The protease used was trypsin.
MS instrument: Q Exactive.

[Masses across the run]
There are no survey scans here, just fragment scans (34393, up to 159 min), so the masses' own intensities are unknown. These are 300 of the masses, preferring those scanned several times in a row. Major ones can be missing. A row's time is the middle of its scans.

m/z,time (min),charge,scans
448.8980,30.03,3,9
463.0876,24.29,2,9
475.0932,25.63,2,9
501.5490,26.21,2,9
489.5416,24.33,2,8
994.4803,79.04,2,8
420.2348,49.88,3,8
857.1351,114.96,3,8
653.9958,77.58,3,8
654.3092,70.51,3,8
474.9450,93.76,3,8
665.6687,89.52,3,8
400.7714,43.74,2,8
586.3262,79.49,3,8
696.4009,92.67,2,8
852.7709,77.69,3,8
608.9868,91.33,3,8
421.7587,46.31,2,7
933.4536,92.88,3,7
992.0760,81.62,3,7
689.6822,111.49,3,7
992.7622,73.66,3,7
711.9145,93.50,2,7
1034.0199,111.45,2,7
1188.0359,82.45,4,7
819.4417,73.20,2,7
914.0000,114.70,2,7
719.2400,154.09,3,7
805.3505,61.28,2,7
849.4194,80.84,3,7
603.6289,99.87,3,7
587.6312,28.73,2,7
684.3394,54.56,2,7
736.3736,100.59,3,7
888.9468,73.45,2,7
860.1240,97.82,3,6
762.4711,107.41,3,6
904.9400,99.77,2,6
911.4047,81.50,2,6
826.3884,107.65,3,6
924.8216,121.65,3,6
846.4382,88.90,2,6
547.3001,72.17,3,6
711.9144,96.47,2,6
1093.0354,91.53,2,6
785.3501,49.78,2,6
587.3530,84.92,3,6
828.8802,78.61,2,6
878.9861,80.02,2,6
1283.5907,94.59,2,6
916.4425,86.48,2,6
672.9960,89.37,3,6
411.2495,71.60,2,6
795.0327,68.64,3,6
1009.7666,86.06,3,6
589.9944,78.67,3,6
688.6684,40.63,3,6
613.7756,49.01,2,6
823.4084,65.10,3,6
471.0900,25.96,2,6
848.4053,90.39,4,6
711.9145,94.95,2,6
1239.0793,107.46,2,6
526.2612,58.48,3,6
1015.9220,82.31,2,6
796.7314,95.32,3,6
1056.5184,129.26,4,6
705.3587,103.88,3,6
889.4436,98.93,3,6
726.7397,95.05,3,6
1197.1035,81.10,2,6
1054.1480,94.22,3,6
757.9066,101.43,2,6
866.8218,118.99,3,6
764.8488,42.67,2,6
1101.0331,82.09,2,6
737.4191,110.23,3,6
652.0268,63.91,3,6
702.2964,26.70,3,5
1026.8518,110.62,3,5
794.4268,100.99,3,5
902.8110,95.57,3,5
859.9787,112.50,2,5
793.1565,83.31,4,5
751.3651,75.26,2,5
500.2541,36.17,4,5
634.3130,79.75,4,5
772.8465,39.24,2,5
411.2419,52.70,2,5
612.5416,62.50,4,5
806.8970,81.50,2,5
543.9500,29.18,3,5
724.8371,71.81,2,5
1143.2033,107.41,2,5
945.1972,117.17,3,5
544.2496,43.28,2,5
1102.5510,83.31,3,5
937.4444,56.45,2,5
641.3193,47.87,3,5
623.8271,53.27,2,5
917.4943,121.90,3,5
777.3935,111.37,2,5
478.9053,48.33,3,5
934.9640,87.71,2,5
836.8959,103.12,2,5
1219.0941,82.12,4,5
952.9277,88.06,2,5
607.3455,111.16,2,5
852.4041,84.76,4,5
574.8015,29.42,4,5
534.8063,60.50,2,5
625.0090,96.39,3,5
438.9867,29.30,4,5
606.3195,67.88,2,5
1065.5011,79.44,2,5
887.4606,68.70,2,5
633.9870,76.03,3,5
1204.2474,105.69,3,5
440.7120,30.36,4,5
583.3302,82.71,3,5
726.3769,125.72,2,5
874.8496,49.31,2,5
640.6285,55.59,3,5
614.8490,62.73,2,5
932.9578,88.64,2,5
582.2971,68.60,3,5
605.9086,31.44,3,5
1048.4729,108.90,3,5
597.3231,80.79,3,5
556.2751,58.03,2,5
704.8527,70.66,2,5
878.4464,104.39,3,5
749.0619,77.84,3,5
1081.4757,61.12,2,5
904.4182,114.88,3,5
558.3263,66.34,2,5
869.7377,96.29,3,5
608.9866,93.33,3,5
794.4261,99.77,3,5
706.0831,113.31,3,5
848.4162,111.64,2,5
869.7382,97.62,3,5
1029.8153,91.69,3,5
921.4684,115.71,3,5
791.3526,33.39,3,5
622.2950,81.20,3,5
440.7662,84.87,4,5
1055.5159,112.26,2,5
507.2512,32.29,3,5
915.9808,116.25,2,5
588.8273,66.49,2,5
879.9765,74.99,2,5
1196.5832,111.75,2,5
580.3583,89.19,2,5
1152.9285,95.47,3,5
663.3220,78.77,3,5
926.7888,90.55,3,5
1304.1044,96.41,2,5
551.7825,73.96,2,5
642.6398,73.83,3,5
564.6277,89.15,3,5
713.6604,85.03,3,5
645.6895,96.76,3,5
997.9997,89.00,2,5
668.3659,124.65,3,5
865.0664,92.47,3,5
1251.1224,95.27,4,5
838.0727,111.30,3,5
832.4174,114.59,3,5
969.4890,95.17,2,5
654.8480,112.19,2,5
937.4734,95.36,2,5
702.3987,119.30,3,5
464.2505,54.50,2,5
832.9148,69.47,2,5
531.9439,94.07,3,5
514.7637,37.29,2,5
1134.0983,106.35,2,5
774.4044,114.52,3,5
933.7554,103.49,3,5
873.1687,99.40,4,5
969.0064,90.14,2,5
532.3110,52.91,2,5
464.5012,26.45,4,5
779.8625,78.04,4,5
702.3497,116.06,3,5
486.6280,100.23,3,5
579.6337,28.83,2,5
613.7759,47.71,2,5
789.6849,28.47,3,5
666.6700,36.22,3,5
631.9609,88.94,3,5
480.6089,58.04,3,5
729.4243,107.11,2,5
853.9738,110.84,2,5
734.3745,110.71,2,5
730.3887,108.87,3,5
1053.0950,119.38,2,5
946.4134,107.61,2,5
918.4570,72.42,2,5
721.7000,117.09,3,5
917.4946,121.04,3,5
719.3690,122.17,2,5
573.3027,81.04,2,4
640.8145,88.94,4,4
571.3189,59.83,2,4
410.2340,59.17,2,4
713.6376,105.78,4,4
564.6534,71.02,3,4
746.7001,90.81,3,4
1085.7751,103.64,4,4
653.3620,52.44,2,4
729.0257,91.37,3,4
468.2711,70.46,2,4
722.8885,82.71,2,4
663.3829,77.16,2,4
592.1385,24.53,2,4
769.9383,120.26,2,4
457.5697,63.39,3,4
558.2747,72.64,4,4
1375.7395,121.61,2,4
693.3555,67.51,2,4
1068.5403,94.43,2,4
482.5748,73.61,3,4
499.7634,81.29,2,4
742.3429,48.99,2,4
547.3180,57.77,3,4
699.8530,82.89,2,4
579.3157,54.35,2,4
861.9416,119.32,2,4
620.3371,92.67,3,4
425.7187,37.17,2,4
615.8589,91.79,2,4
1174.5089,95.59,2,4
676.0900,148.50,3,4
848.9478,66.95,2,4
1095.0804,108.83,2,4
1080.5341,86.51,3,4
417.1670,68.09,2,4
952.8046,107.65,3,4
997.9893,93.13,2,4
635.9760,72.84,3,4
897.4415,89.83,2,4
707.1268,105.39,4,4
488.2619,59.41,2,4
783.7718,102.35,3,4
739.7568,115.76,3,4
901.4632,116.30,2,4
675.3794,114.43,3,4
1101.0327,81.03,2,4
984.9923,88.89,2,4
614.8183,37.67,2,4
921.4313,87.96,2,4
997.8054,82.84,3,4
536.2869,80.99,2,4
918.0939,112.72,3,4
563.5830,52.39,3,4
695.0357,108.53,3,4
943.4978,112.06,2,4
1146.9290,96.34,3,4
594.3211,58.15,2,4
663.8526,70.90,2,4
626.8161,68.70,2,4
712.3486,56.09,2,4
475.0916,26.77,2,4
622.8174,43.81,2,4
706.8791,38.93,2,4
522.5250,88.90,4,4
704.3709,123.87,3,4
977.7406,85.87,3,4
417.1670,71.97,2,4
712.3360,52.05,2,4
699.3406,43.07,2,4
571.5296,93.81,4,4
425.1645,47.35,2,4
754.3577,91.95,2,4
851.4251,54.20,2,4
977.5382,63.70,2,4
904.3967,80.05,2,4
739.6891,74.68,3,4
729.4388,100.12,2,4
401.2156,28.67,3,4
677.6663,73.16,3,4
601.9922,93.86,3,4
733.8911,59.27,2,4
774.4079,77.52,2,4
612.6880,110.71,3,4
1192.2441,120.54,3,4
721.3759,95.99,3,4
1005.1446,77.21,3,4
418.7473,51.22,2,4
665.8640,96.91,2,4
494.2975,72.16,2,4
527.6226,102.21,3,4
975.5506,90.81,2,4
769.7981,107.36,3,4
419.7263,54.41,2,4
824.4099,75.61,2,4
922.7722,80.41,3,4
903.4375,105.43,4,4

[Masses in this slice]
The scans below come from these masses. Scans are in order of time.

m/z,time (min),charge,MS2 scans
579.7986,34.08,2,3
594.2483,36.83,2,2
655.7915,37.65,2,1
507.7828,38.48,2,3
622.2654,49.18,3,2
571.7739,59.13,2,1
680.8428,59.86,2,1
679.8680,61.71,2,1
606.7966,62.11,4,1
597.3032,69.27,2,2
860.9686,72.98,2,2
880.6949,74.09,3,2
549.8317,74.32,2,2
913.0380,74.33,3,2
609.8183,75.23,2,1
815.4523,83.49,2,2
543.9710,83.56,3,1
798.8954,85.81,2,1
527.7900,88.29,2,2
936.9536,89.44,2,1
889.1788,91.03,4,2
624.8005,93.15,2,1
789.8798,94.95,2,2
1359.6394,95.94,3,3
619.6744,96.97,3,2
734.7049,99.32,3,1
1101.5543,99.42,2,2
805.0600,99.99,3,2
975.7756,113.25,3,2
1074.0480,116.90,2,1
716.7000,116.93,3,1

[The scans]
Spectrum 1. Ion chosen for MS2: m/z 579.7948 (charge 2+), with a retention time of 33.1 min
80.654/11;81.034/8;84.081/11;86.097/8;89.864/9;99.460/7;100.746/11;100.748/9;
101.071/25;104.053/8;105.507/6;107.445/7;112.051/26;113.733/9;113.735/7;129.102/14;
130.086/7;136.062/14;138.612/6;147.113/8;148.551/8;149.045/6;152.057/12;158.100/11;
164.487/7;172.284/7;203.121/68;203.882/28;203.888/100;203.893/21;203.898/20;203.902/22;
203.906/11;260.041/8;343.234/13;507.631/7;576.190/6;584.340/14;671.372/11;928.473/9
Interpretation: MVQESPGSPVK (very strong, 99%)
Peak labels: 203.12: a2; 101.07: imm(Q); 584.34: y6; 129.10: y1-H2O; 343.23: y3; 671.37: y7; 84.08: imm(K-NH3); 928.47: y9; 147.11: y1; 104.05: imm(M); 130.09: y1-NH3

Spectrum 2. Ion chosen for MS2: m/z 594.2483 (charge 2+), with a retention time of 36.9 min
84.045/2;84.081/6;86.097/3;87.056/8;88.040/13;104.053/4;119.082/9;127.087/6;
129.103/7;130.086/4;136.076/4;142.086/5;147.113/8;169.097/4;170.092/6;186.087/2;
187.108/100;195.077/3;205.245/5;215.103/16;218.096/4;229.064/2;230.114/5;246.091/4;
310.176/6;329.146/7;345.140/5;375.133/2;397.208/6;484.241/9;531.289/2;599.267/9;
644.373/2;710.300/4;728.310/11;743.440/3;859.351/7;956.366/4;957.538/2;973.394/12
Interpretation: DVNMEDSSYK (very strong, 99%)
Peak labels: 187.11: a2; 215.10: b2; 88.04: a1; 973.39: y8; 728.31: y6; 599.27: y5; 484.24: y4; 87.06: imm(N); 147.11: y1; 329.15: b3; 859.35: y7; 129.10: y1-H2O; 397.21: y3; 84.08: imm(K-NH3); 310.18: y2; 218.10: NM-CO internal; 956.37: y8-NH3; 136.08: imm(Y); 104.05: imm(M); 130.09: y1-NH3; 710.30: y6-H2O; 246.09: NM internal; 84.05: imm(E-H2O); 375.13: NME internal

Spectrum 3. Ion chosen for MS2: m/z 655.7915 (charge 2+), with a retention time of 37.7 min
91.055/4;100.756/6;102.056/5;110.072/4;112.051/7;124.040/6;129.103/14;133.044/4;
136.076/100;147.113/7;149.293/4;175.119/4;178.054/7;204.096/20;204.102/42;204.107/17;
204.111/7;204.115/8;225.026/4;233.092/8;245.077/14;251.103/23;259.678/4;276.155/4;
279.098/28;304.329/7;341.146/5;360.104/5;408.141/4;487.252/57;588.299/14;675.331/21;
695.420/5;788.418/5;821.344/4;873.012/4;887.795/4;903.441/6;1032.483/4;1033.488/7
Interpretation: YDEDLSTPNEK (very strong, 99%)
Peak labels: 136.08: imm(Y); 487.25: y4; 279.10: b2; 251.10: a2; 675.33: y6; 129.10: y1-H2O; 245.08: DE internal; 588.30: y5; 147.11: y1; 903.44: y8; 360.10: DED internal; 341.15: PNE internal; 788.42: y7; 102.06: imm(E); 1032.48: y9; 276.16: y2; 408.14: b3

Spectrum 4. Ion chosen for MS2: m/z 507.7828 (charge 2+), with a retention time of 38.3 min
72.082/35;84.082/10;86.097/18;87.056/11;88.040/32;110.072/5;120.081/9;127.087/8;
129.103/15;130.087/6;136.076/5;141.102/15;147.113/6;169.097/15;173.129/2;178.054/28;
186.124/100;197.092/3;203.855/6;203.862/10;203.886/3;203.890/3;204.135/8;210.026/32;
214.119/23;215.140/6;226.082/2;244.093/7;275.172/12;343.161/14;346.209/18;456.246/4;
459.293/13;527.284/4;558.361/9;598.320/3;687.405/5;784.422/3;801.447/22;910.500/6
Interpretation: NVNEVIAAGK (very strong, 99%)
Peak labels: 186.12: a2; 72.08: imm(V); 214.12: b2; 801.45: y8; 86.10: imm(L/I); 346.21: y4; 129.10: y1-H2O; 343.16: VNE internal; 459.29: y5; 275.17: y3; 87.06: a1; 84.08: imm(K-NH3); 558.36: y6; 204.14: y2; 244.09: NE internal; 147.11: y1; 130.09: y1-NH3; 687.41: y7; 456.25: NEVI internal; 784.42: y8-NH3; 197.09: b2-NH3; 226.08: NE-H2O internal

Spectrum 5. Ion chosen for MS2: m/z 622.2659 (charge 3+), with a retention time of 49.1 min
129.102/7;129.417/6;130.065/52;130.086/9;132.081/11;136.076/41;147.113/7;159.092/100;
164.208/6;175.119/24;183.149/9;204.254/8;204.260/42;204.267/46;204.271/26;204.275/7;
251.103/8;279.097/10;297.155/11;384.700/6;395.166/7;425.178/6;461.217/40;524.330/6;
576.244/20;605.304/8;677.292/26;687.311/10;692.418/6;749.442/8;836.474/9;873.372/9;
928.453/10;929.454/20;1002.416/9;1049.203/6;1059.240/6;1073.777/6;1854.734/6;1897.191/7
Interpretation: TEGHYVGEEWTDGPC(cam)K (very strong, 99%)
Peak labels: 159.09: imm(W); 136.08: imm(Y); 461.22: y4; 677.29: y6; 576.24: y5; 687.31: b6; 873.37: b8; 130.09: y1-NH3; 1002.42: b9; 129.10: y1-H2O; 147.11: y1; 425.18: b4

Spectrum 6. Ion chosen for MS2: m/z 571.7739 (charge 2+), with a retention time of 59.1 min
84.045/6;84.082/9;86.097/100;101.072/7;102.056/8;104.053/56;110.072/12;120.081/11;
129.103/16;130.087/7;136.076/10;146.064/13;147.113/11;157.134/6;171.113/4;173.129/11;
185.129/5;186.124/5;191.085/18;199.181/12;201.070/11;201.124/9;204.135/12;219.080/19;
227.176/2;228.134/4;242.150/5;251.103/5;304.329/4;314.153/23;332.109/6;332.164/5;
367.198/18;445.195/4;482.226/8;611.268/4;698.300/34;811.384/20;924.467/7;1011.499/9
Interpretation: MSLLSEDYGK (very strong, 99%)
Peak labels: 86.10: imm(L/I); 104.05: imm(M); 698.30: y6; 314.15: b3-H2O; 811.38: y7; 219.08: b2; 191.09: a2; 367.20: y3; 129.10: y1-H2O; 204.14: y2; 199.18: LL-CO internal; 173.13: SL-CO internal; 201.07: b2-H2O; 147.11: y1; 136.08: imm(Y); 201.12: SL internal; 84.08: imm(K-NH3); 1011.50: y9; 102.06: imm(E); 482.23: y4; 924.47: y8; 130.09: y1-NH3; 84.05: imm(E-H2O); 332.11: SED internal; 332.16: b3; 186.12: y2-H2O; 611.27: y5; 445.20: LSED internal; 227.18: LL internal

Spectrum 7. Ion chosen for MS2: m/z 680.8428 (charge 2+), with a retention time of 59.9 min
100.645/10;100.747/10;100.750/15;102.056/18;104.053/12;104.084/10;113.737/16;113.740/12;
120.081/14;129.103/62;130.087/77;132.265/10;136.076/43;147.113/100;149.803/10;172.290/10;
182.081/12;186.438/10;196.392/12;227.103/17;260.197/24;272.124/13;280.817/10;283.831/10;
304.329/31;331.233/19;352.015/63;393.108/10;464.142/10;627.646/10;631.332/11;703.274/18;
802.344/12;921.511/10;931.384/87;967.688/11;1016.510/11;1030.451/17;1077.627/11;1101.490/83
Interpretation: (ac)-MREEDVEVAIK (very strong, 99%)
Peak labels: 147.11: y1; 931.38: b7; 1101.49: b9; 130.09: y1-NH3; 129.10: y1-H2O; 260.20: y2; 331.23: y3; 703.27: b5; 102.06: imm(E); 1030.45: b8; 104.05: imm(M); 802.34: b6

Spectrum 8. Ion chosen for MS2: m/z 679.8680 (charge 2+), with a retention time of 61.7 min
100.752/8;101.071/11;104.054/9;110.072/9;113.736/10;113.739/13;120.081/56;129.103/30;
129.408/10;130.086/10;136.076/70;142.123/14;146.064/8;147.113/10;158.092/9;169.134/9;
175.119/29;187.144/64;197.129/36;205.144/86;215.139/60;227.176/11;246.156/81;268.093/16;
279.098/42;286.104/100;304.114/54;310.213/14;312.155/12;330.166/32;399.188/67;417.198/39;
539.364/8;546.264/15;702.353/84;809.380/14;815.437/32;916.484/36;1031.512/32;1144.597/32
Interpretation: LTLDTIGVQGDAR (very strong, 99%)
Peak labels: 702.35: y7; 246.16: y2; 187.14: a2; 215.14: b2; 916.48: y9; 197.13: b2-H2O; 330.17: TLD internal; 1144.60: y11; 815.44: y8; 1031.51: y10; 175.12: y1; 546.26: y5; 310.21: b3-H2O; 312.16: TLD-H2O internal; 101.07: imm(Q); 158.09: y1-NH3

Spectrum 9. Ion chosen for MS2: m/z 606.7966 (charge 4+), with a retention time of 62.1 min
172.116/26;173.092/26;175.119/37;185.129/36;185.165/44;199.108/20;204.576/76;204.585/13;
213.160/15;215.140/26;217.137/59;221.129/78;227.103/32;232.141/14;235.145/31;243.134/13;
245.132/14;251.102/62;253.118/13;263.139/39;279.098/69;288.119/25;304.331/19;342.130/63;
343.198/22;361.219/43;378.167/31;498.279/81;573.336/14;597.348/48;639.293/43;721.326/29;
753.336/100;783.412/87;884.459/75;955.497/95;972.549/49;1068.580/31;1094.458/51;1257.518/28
Interpretation: MLQHENPEDYVIATGEVHSVR (very strong, 99%)
Peak labels: 753.34: b6; 955.50: y9; 783.41: y7; 498.28: y4; 884.46: y8; 279.10: DY internal; 342.13: PED internal; 251.10: DY-CO internal; 217.14: a2; 1094.46: b9; 597.35: y5; 185.17: VI-CO internal; 361.22: y3; 639.29: b5; 263.14: YV internal; 175.12: y1; 185.13: IA internal; 227.10: PE internal; 378.17: DYV internal; 1068.58: y10; 235.15: YV-CO internal; 1257.52: b10; 173.09: AT internal; 288.12: TGE internal; 343.20: IATG internal; 199.11: PE-CO internal; 213.16: VI internal; 245.13: b2

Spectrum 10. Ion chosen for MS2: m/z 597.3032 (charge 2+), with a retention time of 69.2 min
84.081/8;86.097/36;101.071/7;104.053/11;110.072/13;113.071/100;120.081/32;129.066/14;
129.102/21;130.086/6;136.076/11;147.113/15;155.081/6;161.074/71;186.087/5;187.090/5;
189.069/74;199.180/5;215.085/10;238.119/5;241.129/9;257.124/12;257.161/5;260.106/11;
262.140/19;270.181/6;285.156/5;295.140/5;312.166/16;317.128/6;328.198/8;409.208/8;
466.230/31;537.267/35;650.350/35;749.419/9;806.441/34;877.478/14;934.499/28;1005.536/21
Interpretation: GMAGAGVLAGFDK (very strong, 99%)
Peak labels: 189.07: b2; 161.07: a2; 86.10: imm(L/I); 537.27: y5; 650.35: y6; 806.44: y8; 120.08: imm(F); 466.23: y4; 934.50: y10; 1005.54: y11; 129.10: y1-H2O; 262.14: y2; 147.11: y1; 877.48: y9; 129.07: AG internal; 257.12: AGAG internal; 260.11: b3; 104.05: imm(M); 749.42: y7; 84.08: imm(K-NH3); 409.21: y3; 101.07: AG-CO internal; 130.09: y1-NH3; 270.18: GVL internal; 317.13: b4; 186.09: GAG internal; 285.16: GAGV internal

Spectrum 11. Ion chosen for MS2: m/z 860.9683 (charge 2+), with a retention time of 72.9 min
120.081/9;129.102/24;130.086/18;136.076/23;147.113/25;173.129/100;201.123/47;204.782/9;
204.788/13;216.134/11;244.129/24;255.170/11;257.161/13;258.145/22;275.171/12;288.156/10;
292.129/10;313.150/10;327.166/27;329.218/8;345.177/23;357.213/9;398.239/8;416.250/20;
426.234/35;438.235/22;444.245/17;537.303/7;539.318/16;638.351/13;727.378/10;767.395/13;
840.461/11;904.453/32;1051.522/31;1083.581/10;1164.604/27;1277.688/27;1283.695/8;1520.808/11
Interpretation: SISGVILFHETVYQK (very strong, 99%)
Peak labels: 173.13: a2; 201.12: b2; 426.23: b5-H2O; 904.45: y7; 1051.52: y8; 1164.60: y9; 1277.69: y10; 327.17: b4-H2O; 147.11: y1; 129.10: y1-H2O; 244.13: SGV internal; 345.18: b4; 136.08: imm(Y); 438.24: y3; 258.15: y2-NH3; 416.25: a5; 130.09: y1-NH3; 444.25: b5; 539.32: b6-H2O; 257.16: y2-H2O; 638.35: y5; 767.40: y6; 275.17: y2; 1520.81: y13; 292.13: YQ internal; 1083.58: b10; 288.16: b3; 357.21: ISGV internal; 120.08: imm(F); 1283.70: b12; 537.30: y4

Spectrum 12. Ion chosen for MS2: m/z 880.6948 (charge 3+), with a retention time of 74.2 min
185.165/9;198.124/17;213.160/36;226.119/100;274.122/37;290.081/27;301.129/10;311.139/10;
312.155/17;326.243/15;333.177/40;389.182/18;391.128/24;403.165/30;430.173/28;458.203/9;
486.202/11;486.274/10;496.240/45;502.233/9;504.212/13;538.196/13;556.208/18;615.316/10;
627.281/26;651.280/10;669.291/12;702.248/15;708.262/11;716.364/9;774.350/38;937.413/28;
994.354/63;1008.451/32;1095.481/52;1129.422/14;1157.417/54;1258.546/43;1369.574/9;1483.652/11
Interpretation: no reliable match

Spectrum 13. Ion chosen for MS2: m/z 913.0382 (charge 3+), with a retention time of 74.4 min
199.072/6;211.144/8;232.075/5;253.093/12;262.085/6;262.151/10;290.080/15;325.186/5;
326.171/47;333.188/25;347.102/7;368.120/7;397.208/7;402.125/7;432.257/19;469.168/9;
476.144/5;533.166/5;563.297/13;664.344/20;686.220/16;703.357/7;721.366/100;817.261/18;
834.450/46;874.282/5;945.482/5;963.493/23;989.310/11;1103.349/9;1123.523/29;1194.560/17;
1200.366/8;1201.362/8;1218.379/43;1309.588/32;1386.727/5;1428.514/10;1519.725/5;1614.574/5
Interpretation: DHDTGC(cam)MGDNDPIDAC(cam)EIGTMVASR (very strong, 99%)
Peak labels: 721.37: y7; 326.17: DPI internal; 834.45: y8; 1218.38: b11; 1309.59: y12; 1123.52: y10; 333.19: y3; 963.49: y9; 664.34: y6; 432.26: y4; 817.26: b7; 1194.56: y11; 686.22: b6; 290.08: C(cam)E internal; 563.30: y5; 253.09: b2; 989.31: b9; 262.15: y2; 1428.51: b13; 1103.35: b10; 469.17: b4; 1201.36: b11-NH3; 211.14: PI internal; 1200.37: b11-H2O; 397.21: PIDA internal; 368.12: b3; 703.36: y7-H2O; 347.10: DAC(cam) internal; 402.13: GDND internal; 262.09: C(cam)E-CO internal; 232.08: AC(cam) internal; 874.28: b8; 1519.73: y14; 945.48: y9-H2O; 1614.57: b15; 476.14: DAC(cam)E internal

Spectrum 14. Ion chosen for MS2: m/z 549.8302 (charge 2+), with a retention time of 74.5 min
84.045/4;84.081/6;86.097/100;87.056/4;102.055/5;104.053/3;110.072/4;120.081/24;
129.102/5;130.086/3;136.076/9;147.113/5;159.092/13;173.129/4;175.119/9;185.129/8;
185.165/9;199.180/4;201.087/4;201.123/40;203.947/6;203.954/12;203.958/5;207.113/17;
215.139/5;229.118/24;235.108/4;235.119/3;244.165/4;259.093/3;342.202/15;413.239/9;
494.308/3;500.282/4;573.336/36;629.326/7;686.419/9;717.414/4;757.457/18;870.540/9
Interpretation: DIIAIPTSIR (very strong, 99%)
Peak labels: 86.10: imm(L/I); 201.12: a2; 573.34: y5; 229.12: b2; 757.46: y7; 342.20: b3; 175.12: y1; 413.24: b4; 870.54: y8; 686.42: y6; 185.13: IA internal

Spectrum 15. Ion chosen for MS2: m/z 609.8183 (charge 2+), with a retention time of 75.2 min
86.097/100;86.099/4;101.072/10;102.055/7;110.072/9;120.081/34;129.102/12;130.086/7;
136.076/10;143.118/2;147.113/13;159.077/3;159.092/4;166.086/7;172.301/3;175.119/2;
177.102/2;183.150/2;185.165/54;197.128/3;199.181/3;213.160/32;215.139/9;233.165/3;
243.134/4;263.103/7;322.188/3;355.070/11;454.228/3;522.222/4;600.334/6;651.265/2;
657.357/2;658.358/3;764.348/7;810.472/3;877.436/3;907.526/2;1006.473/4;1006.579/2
Interpretation: VIEIIEDMEK (very strong, 99%)
Peak labels: 86.10: imm(L/I); 185.17: a2; 213.16: b2; 147.11: y1; 129.10: y1-H2O; 215.14: IE-CO internal; 130.09: y1-NH3; 764.35: y6; 102.06: imm(E); 243.13: IE internal; 522.22: y4; 1006.47: y8; 877.44: y7; 651.27: y5

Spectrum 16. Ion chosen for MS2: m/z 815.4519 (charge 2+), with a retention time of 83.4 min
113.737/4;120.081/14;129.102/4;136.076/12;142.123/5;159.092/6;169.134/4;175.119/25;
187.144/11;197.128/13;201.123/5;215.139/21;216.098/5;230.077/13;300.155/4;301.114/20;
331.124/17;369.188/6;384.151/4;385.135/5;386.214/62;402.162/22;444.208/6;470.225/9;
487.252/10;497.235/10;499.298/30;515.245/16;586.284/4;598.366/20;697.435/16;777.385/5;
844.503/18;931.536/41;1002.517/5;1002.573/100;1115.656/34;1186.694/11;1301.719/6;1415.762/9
Interpretation: ITNDAIASFVVLPNR (very strong, 99%)
Peak labels: 1002.57: y9; 386.21: y3; 931.54: y8; 1115.66: y10; 499.30: y4; 175.12: y1; 402.16: TNDA internal; 215.14: b2; 301.11: NDA internal; 598.37: y5; 844.50: y7; 331.12: TND internal; 515.25: b5; 697.44: y6; 120.08: imm(F); 197.13: b2-H2O; 230.08: ND internal; 187.14: a2; 1186.69: y11; 497.24: b5-H2O; 487.25: a5; 1415.76: y13; 369.19: y3-NH3; 444.21: b4; 1301.72: y12; 216.10: TN internal; 300.16: DAI internal

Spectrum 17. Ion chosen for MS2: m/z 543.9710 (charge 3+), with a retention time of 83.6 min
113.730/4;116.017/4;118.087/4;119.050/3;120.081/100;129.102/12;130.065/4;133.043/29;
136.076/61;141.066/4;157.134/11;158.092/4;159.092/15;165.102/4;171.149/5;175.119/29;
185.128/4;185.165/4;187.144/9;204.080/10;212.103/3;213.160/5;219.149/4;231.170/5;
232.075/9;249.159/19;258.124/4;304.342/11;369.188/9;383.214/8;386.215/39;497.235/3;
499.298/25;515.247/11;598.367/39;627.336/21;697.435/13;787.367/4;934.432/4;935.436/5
Same neutral mass as scan 16, in a different charge state and at about the same time. The peaks in common include that scan's b5, y1, y3, y4, y5 and y6.
Interpretation: ITNDAIASFVVLPNR (strong, 90%)
Peak labels: 120.08: imm(F); 386.22: y3; 598.37: y5; 175.12: y1; 499.30: y4; 697.44: y6; 157.13: AI-CO internal; 515.25: b5; 187.14: a2; 369.19: y3-NH3; 213.16: VL internal; 185.17: VL-CO internal; 185.13: AI internal; 158.09: y1-NH3; 212.10: PN internal; 497.24: b5-H2O

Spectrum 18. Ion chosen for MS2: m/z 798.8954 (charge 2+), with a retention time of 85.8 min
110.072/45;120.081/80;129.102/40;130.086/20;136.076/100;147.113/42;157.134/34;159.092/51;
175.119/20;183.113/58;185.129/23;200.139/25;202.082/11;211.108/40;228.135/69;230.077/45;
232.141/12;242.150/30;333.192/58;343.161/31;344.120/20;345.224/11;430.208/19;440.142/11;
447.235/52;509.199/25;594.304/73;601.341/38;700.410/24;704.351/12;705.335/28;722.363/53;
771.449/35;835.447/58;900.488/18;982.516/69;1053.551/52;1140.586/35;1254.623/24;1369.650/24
Interpretation: LNDNSAFLQFNWK (very strong, 99%)
Peak labels: 120.08: imm(F); 594.30: y4; 228.14: b2; 982.52: y7; 333.19: y2; 835.45: y6; 722.36: y5; 1053.55: y8; 447.24: y3; 159.09: imm(W); 230.08: ND internal; 147.11: y1; 211.11: b2-NH3; 129.10: y1-H2O; 1140.59: y9; 343.16: b3; 242.15: LQ internal; 705.34: y5-NH3; 200.14: a2; 1254.62: y10; 1369.65: y11; 130.09: y1-NH3; 344.12: NDN internal; 430.21: y3-NH3; 202.08: NS internal

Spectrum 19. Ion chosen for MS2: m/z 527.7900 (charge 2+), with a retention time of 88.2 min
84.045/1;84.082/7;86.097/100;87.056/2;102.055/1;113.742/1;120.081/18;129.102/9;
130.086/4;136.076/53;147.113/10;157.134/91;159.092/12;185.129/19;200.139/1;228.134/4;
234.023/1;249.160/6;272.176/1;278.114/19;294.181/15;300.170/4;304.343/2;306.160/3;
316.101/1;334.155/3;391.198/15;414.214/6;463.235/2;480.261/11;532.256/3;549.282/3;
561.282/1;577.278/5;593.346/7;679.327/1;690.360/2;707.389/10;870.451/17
Interpretation: ALYNLWFK (very strong, 99%)
Peak labels: 86.10: imm(L/I); 157.13: a2; 136.08: imm(Y); 278.11: YN internal; 185.13: b2; 120.08: imm(F); 870.45: y6; 391.20: LYN internal; 294.18: y2; 159.09: imm(W); 480.26: y3; 147.11: y1; 707.39: y5; 129.10: y1-H2O; 593.35: y4; 84.08: imm(K-NH3); 414.21: NLW internal; 577.28: YNLW internal; 228.13: NL internal; 300.17: LW internal; 130.09: y1-NH3; 334.16: WF internal; 306.16: WF-CO internal; 690.36: y5-NH3; 87.06: imm(N); 463.24: y3-NH3; 200.14: NL-CO internal; 561.28: NLWF internal; 272.18: LW-CO internal

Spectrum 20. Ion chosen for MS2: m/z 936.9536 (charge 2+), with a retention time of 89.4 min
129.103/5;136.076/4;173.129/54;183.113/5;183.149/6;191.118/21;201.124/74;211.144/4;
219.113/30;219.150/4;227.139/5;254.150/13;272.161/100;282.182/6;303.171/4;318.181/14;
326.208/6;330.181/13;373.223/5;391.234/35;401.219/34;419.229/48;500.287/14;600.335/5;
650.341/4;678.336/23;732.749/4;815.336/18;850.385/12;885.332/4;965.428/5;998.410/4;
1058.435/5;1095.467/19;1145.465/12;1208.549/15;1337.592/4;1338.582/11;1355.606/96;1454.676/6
Interpretation: TVAFVPISGWHGDNMLE (strong, 90%)
Peak labels: 272.16: b3; 1355.61: y12; 201.12: b2; 173.13: a2; 419.23: b4; 391.23: a4; 401.22: b4-H2O; 219.11: AF internal; 678.34: PISGWH internal; 191.12: AF-CO internal; 815.34: y7; 318.18: VAF internal; 500.29: b5-H2O; 254.15: b3-H2O; 1145.47: y10; 1338.58: y12-NH3; 1454.68: y13; 183.15: PI-CO internal; 1058.44: y9; 183.11: b2-H2O; 211.14: PI internal; 1337.59: y12-H2O

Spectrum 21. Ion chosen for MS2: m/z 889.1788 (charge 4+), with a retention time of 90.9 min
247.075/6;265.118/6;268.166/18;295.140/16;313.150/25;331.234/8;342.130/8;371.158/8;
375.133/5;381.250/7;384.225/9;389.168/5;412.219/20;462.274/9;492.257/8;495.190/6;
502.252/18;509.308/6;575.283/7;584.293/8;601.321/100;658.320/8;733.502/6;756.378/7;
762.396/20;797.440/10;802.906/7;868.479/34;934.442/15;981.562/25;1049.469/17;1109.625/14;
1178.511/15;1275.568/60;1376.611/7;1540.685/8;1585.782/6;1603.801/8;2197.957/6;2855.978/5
Interpretation: HNHLVPLAIQMDFTPGSAVYSPEDGDNWMLAK (strong, 90%)
Peak labels: 601.32: b5; 1275.57: y11; 313.15: PGSA internal; 412.22: PGSAV internal; 762.40: y6; 502.25: b4; 1049.47: y9; 934.44: y8; 1178.51: y10; 462.27: y4; 584.29: b5-NH3; 371.16: b3-H2O; 342.13: PED internal; 331.23: y3; 575.28: PGSAVY internal; 381.25: VPLA internal; 247.08: MD internal; 495.19: MDFT internal; 389.17: b3; 375.13: QMD internal

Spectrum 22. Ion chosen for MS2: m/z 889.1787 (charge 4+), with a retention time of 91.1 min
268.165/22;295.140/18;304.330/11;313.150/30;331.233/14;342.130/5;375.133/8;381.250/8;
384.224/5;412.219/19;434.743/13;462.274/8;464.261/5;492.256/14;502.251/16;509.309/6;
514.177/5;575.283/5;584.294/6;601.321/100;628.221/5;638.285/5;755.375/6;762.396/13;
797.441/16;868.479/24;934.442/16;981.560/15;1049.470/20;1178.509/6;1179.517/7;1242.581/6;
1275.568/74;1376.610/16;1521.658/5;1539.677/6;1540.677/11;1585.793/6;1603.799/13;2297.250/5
Same precursor as scan 21 and at about the same time. Shared peaks include scan 21's b5, y3, y4, y6, y8, y9, y10 and y11.
Interpretation: HNHLVPLAIQMDFTPGSAVYSPEDGDNWMLAK (strong, 90%)
Peak labels: 601.32: b5; 1275.57: y11; 313.15: PGSA internal; 1049.47: y9; 412.22: PGSAV internal; 934.44: y8; 502.25: b4; 331.23: y3; 762.40: y6; 381.25: VPLA internal; 375.13: QMD internal; 462.27: y4; 1179.52: y10 13C; 1178.51: y10; 584.29: b5-NH3; 514.18: PEDGD internal; 575.28: PGSAVY internal; 464.26: NHLV internal; 628.22: PEDGDN internal; 342.13: PED internal; 638.29: y11²⁺

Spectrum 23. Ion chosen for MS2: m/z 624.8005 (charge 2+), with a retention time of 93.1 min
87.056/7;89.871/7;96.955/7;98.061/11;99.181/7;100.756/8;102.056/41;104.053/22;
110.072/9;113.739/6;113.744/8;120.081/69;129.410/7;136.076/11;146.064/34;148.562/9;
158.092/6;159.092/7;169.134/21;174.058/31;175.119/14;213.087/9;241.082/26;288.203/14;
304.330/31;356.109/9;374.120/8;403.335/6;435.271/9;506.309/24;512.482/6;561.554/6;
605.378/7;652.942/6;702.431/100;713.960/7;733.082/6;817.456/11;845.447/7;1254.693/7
Interpretation: (ac)-MEEDPVAFLR (very strong, 99%)
Peak labels: 702.43: y6; 120.08: imm(F); 102.06: imm(E); 146.06: a1; 174.06: b1; 506.31: y4; 104.05: imm(M); 175.12: y1; 288.20: y2; 817.46: y7; 435.27: y3; 356.11: EED-H2O internal; 213.09: DP internal; 374.12: EED internal; 605.38: y5; 158.09: y1-NH3

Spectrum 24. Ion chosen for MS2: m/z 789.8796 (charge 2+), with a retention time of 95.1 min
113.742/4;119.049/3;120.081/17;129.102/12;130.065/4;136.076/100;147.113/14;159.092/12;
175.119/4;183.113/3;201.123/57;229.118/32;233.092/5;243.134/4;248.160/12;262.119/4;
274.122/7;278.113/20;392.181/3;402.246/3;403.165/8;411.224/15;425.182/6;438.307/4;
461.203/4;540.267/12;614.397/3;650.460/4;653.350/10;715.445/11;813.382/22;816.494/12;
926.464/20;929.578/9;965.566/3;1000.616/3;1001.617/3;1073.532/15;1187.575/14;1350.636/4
Interpretation: DLYNFLC(cam)IEYTK (very strong, 99%)
Peak labels: 136.08: imm(Y); 201.12: a2; 229.12: b2; 813.38: y6; 926.46: y7; 278.11: YN internal; 120.08: imm(F); 1073.53: y8; 411.22: y3; 147.11: y1; 1187.58: y9; 248.16: y2; 540.27: y4; 129.10: y1-H2O; 653.35: y5; 403.17: C(cam)IE internal; 274.12: LC(cam) internal; 425.18: YNF internal; 1350.64: y10; 243.13: IE internal; 262.12: NF internal; 392.18: b3
Probably mixed in: KPLVIVAEDVDGEALTTLVLNR (3+, m/z 789.12): 175.12: y1; 402.25: y3; 438.31: b4; 614.40: y5; 650.46: b6; 715.45: y6; 816.49: y7; 929.58: y8; 965.57: b9; 1000.62: y9

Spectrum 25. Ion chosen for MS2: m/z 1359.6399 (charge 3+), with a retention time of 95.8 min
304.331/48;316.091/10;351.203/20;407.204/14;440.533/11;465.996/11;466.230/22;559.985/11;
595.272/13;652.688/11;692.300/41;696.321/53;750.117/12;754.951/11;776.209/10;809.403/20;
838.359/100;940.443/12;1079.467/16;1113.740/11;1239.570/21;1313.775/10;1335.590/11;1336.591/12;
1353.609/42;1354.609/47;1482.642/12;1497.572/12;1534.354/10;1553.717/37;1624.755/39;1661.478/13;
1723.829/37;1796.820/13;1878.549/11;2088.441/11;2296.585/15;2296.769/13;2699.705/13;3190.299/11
Interpretation: none found

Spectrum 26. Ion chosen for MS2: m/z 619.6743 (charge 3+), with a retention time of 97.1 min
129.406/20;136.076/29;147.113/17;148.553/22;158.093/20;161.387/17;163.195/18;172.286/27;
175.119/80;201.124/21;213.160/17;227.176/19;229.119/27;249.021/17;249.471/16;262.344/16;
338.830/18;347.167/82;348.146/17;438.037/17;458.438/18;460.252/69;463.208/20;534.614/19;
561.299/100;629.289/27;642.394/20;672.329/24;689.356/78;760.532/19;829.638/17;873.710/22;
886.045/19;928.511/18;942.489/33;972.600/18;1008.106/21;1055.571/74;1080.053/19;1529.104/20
Interpretation: LDEDRLVTLLQTLGDR (very strong, 99%)
Peak labels: 561.30: y5; 347.17: y3; 175.12: y1; 689.36: y6; 1055.57: b9; 460.25: y4; 942.49: b8; 629.29: b5; 229.12: b2; 672.33: y6-NH3; 201.12: a2; 158.09: y1-NH3; 227.18: LL internal; 213.16: LV internal

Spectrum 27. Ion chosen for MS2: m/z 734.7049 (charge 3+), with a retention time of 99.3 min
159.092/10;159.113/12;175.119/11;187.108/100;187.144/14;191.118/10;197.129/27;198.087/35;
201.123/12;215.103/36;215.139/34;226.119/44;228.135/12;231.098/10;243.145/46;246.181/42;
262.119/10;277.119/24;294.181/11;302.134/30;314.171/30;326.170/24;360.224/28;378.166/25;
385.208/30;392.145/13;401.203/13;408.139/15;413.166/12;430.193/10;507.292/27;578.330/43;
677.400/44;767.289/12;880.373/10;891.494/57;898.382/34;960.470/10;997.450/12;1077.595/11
Interpretation: ITEFEDYVQSVDVVAFNKV (very strong, 99%)
Peak labels: 187.11: SV internal; 891.49: y8; 243.15: NK internal; 677.40: y6; 578.33: y5; 246.18: y2; 215.10: VD internal; 215.14: b2; 898.38: b7; 302.13: SVD internal; 385.21: DVVA internal; 314.17: VDV internal; 360.22: y3; 507.29: y4; 197.13: b2-H2O; 378.17: TEF internal; 277.12: EF internal; 326.17: b3-H2O; 408.14: EDY internal; 187.14: a2; 392.15: FED internal; 401.20: SVDV internal; 159.11: SV-CO internal; 997.45: b8; 228.14: VQ internal; 1077.60: y10; 231.10: TE internal; 430.19: QSVD internal; 880.37: b7-H2O; 262.12: FN internal

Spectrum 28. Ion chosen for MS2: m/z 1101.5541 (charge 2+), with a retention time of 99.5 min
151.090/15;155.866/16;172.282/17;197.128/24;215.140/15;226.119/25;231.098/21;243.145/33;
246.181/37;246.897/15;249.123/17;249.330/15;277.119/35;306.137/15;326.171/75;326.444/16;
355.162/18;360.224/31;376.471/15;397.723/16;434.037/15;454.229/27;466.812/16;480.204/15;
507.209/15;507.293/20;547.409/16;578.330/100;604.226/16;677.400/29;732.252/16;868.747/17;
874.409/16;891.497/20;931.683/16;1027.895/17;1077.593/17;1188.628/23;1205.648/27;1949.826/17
The same neutral mass as scan 27, at another charge and at about the same time. Recurring here: scan 27's b2, y2, y3, y4, y5, y6, y8 and y10.
Interpretation: ITEFEDYVQSVDVVAFNKV (very strong, 99%)
Peak labels: 578.33: y5; 326.17: b3-H2O; 246.18: y2; 277.12: EF internal; 243.15: NK internal; 360.22: y3; 677.40: y6; 1205.65: y11; 197.13: b2-H2O; 1188.63: y11-NH3; 231.10: TE internal; 507.29: y4; 891.50: y8; 1077.59: y10; 249.12: EF-CO internal; 215.14: b2; 507.21: TEFE internal

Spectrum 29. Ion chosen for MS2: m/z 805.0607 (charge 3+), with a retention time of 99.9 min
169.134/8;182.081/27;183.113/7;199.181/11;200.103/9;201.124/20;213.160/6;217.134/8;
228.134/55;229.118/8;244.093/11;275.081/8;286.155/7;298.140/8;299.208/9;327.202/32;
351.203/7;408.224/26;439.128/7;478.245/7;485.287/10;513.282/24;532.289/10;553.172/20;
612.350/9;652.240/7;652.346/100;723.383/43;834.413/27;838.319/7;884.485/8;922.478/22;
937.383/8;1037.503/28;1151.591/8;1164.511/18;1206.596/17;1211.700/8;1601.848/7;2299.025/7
Interpretation: AGVVWVNC(cam)YDVLDAQAPFGGFK (very strong, 99%)
Peak labels: 652.35: y6; 228.13: b3; 723.38: y7; 327.20: b4; 1037.50: y10; 834.41: y8-NH3; 408.22: y4; 513.28: b5; 922.48: y9; 201.12: LD-CO internal; 553.17: NC(cam)YD internal; 1164.51: b10; 485.29: a5; 612.35: b6; 299.21: a4; 200.10: AQ internal; 275.08: NC(cam) internal; 229.12: LD internal; 439.13: C(cam)YD internal; 286.16: VW internal; 351.20: y3; 213.16: VL internal

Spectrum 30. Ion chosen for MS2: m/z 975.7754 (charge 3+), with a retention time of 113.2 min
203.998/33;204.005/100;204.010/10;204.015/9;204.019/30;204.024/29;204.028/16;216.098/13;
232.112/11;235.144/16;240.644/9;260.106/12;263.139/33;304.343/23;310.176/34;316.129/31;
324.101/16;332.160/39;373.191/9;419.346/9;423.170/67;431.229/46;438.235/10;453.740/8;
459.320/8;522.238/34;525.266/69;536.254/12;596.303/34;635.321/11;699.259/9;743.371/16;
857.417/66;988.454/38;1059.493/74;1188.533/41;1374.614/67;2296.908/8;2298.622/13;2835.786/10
Interpretation: VFC(cam)LVGDAESAEGSIW(ox)EAMNFASQYK (weak, 40%); else other (weak, 60%)
Peak labels: 1059.49: y9; 525.27: y4; 857.42: y7; 1188.53: y10; 988.45: y8; 310.18: y2; 596.30: y5; 263.14: y4²⁺; 743.37: y6; 438.24: y3; 373.19: C(cam)LV internal

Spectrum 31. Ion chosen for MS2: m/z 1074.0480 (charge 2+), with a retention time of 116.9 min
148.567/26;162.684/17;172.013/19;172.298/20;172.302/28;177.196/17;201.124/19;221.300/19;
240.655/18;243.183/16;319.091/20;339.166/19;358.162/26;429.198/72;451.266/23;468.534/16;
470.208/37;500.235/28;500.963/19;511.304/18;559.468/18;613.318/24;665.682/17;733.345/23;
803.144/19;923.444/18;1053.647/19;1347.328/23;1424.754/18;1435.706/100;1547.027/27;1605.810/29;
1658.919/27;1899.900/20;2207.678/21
Interpretation: DLEAIAVGLNEVVEEDYLR (strong, 90%)
Peak labels: 1435.71: y12; 429.20: b4; 1605.81: y14; 358.16: b3; 613.32: b6; 451.27: y3; 201.12: a2; 923.44: y7

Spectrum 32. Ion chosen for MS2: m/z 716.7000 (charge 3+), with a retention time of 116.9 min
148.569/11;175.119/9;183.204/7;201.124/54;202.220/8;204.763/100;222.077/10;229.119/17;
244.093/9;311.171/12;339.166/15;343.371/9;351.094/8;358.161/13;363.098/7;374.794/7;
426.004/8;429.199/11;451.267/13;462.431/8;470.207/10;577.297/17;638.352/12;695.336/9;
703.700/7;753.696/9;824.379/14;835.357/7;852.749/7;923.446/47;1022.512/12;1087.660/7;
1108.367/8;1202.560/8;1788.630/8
Interpretation: DLEAIAVGLNEVVEEDYLR as its M+1 isotope (strong, 95%)
Peak labels: 201.12: a2; 923.45: y7; 229.12: b2; 339.17: y5-H2O²⁺; 824.38: y6; 358.16: b3; 451.27: y3; 1022.51: y8; 429.20: b4; 175.12: y1; 244.09: NE internal; 695.34: y5

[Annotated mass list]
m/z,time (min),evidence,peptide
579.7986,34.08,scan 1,MVQESPGSPVK
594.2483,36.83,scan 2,DVNMEDSSYK
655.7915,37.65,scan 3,YDEDLSTPNEK
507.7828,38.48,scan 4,NVNEVIAAGK
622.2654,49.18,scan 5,TEGHYVGEEWTDGPC(cam)K
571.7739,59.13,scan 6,MSLLSEDYGK
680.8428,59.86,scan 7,(ac)-MREEDVEVAIK
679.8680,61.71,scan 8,LTLDTIGVQGDAR
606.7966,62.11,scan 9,MLQHENPEDYVIATGEVHSVR
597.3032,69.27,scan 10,GMAGAGVLAGFDK
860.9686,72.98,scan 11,SISGVILFHETVYQK
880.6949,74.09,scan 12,no label
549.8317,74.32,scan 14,DIIAIPTSIR
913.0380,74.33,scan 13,DHDTGC(cam)MGDNDPIDAC(cam)EIGTMVASR
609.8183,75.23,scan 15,VIEIIEDMEK
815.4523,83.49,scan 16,ITNDAIASFVVLPNR
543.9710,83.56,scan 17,ITNDAIASFVVLPNR
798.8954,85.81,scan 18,LNDNSAFLQFNWK
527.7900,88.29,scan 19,ALYNLWFK
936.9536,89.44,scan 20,TVAFVPISGWHGDNMLE
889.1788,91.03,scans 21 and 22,HNHLVPLAIQMDFTPGSAVYSPEDGDNWMLAK
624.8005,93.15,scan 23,(ac)-MEEDPVAFLR
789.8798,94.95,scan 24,DLYNFLC(cam)IEYTK
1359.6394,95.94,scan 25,no label
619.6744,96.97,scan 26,LDEDRLVTLLQTLGDR
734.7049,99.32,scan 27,ITEFEDYVQSVDVVAFNKV
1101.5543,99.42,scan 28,ITEFEDYVQSVDVVAFNKV
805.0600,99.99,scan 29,AGVVWVNC(cam)YDVLDAQAPFGGFK
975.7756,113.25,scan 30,VFC(cam)LVGDAESAEGSIW(ox)EAMNFASQYK (only a guess)
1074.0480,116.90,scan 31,DLEAIAVGLNEVVEEDYLR
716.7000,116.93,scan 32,DLEAIAVGLNEVVEEDYLR as its M+1 isotope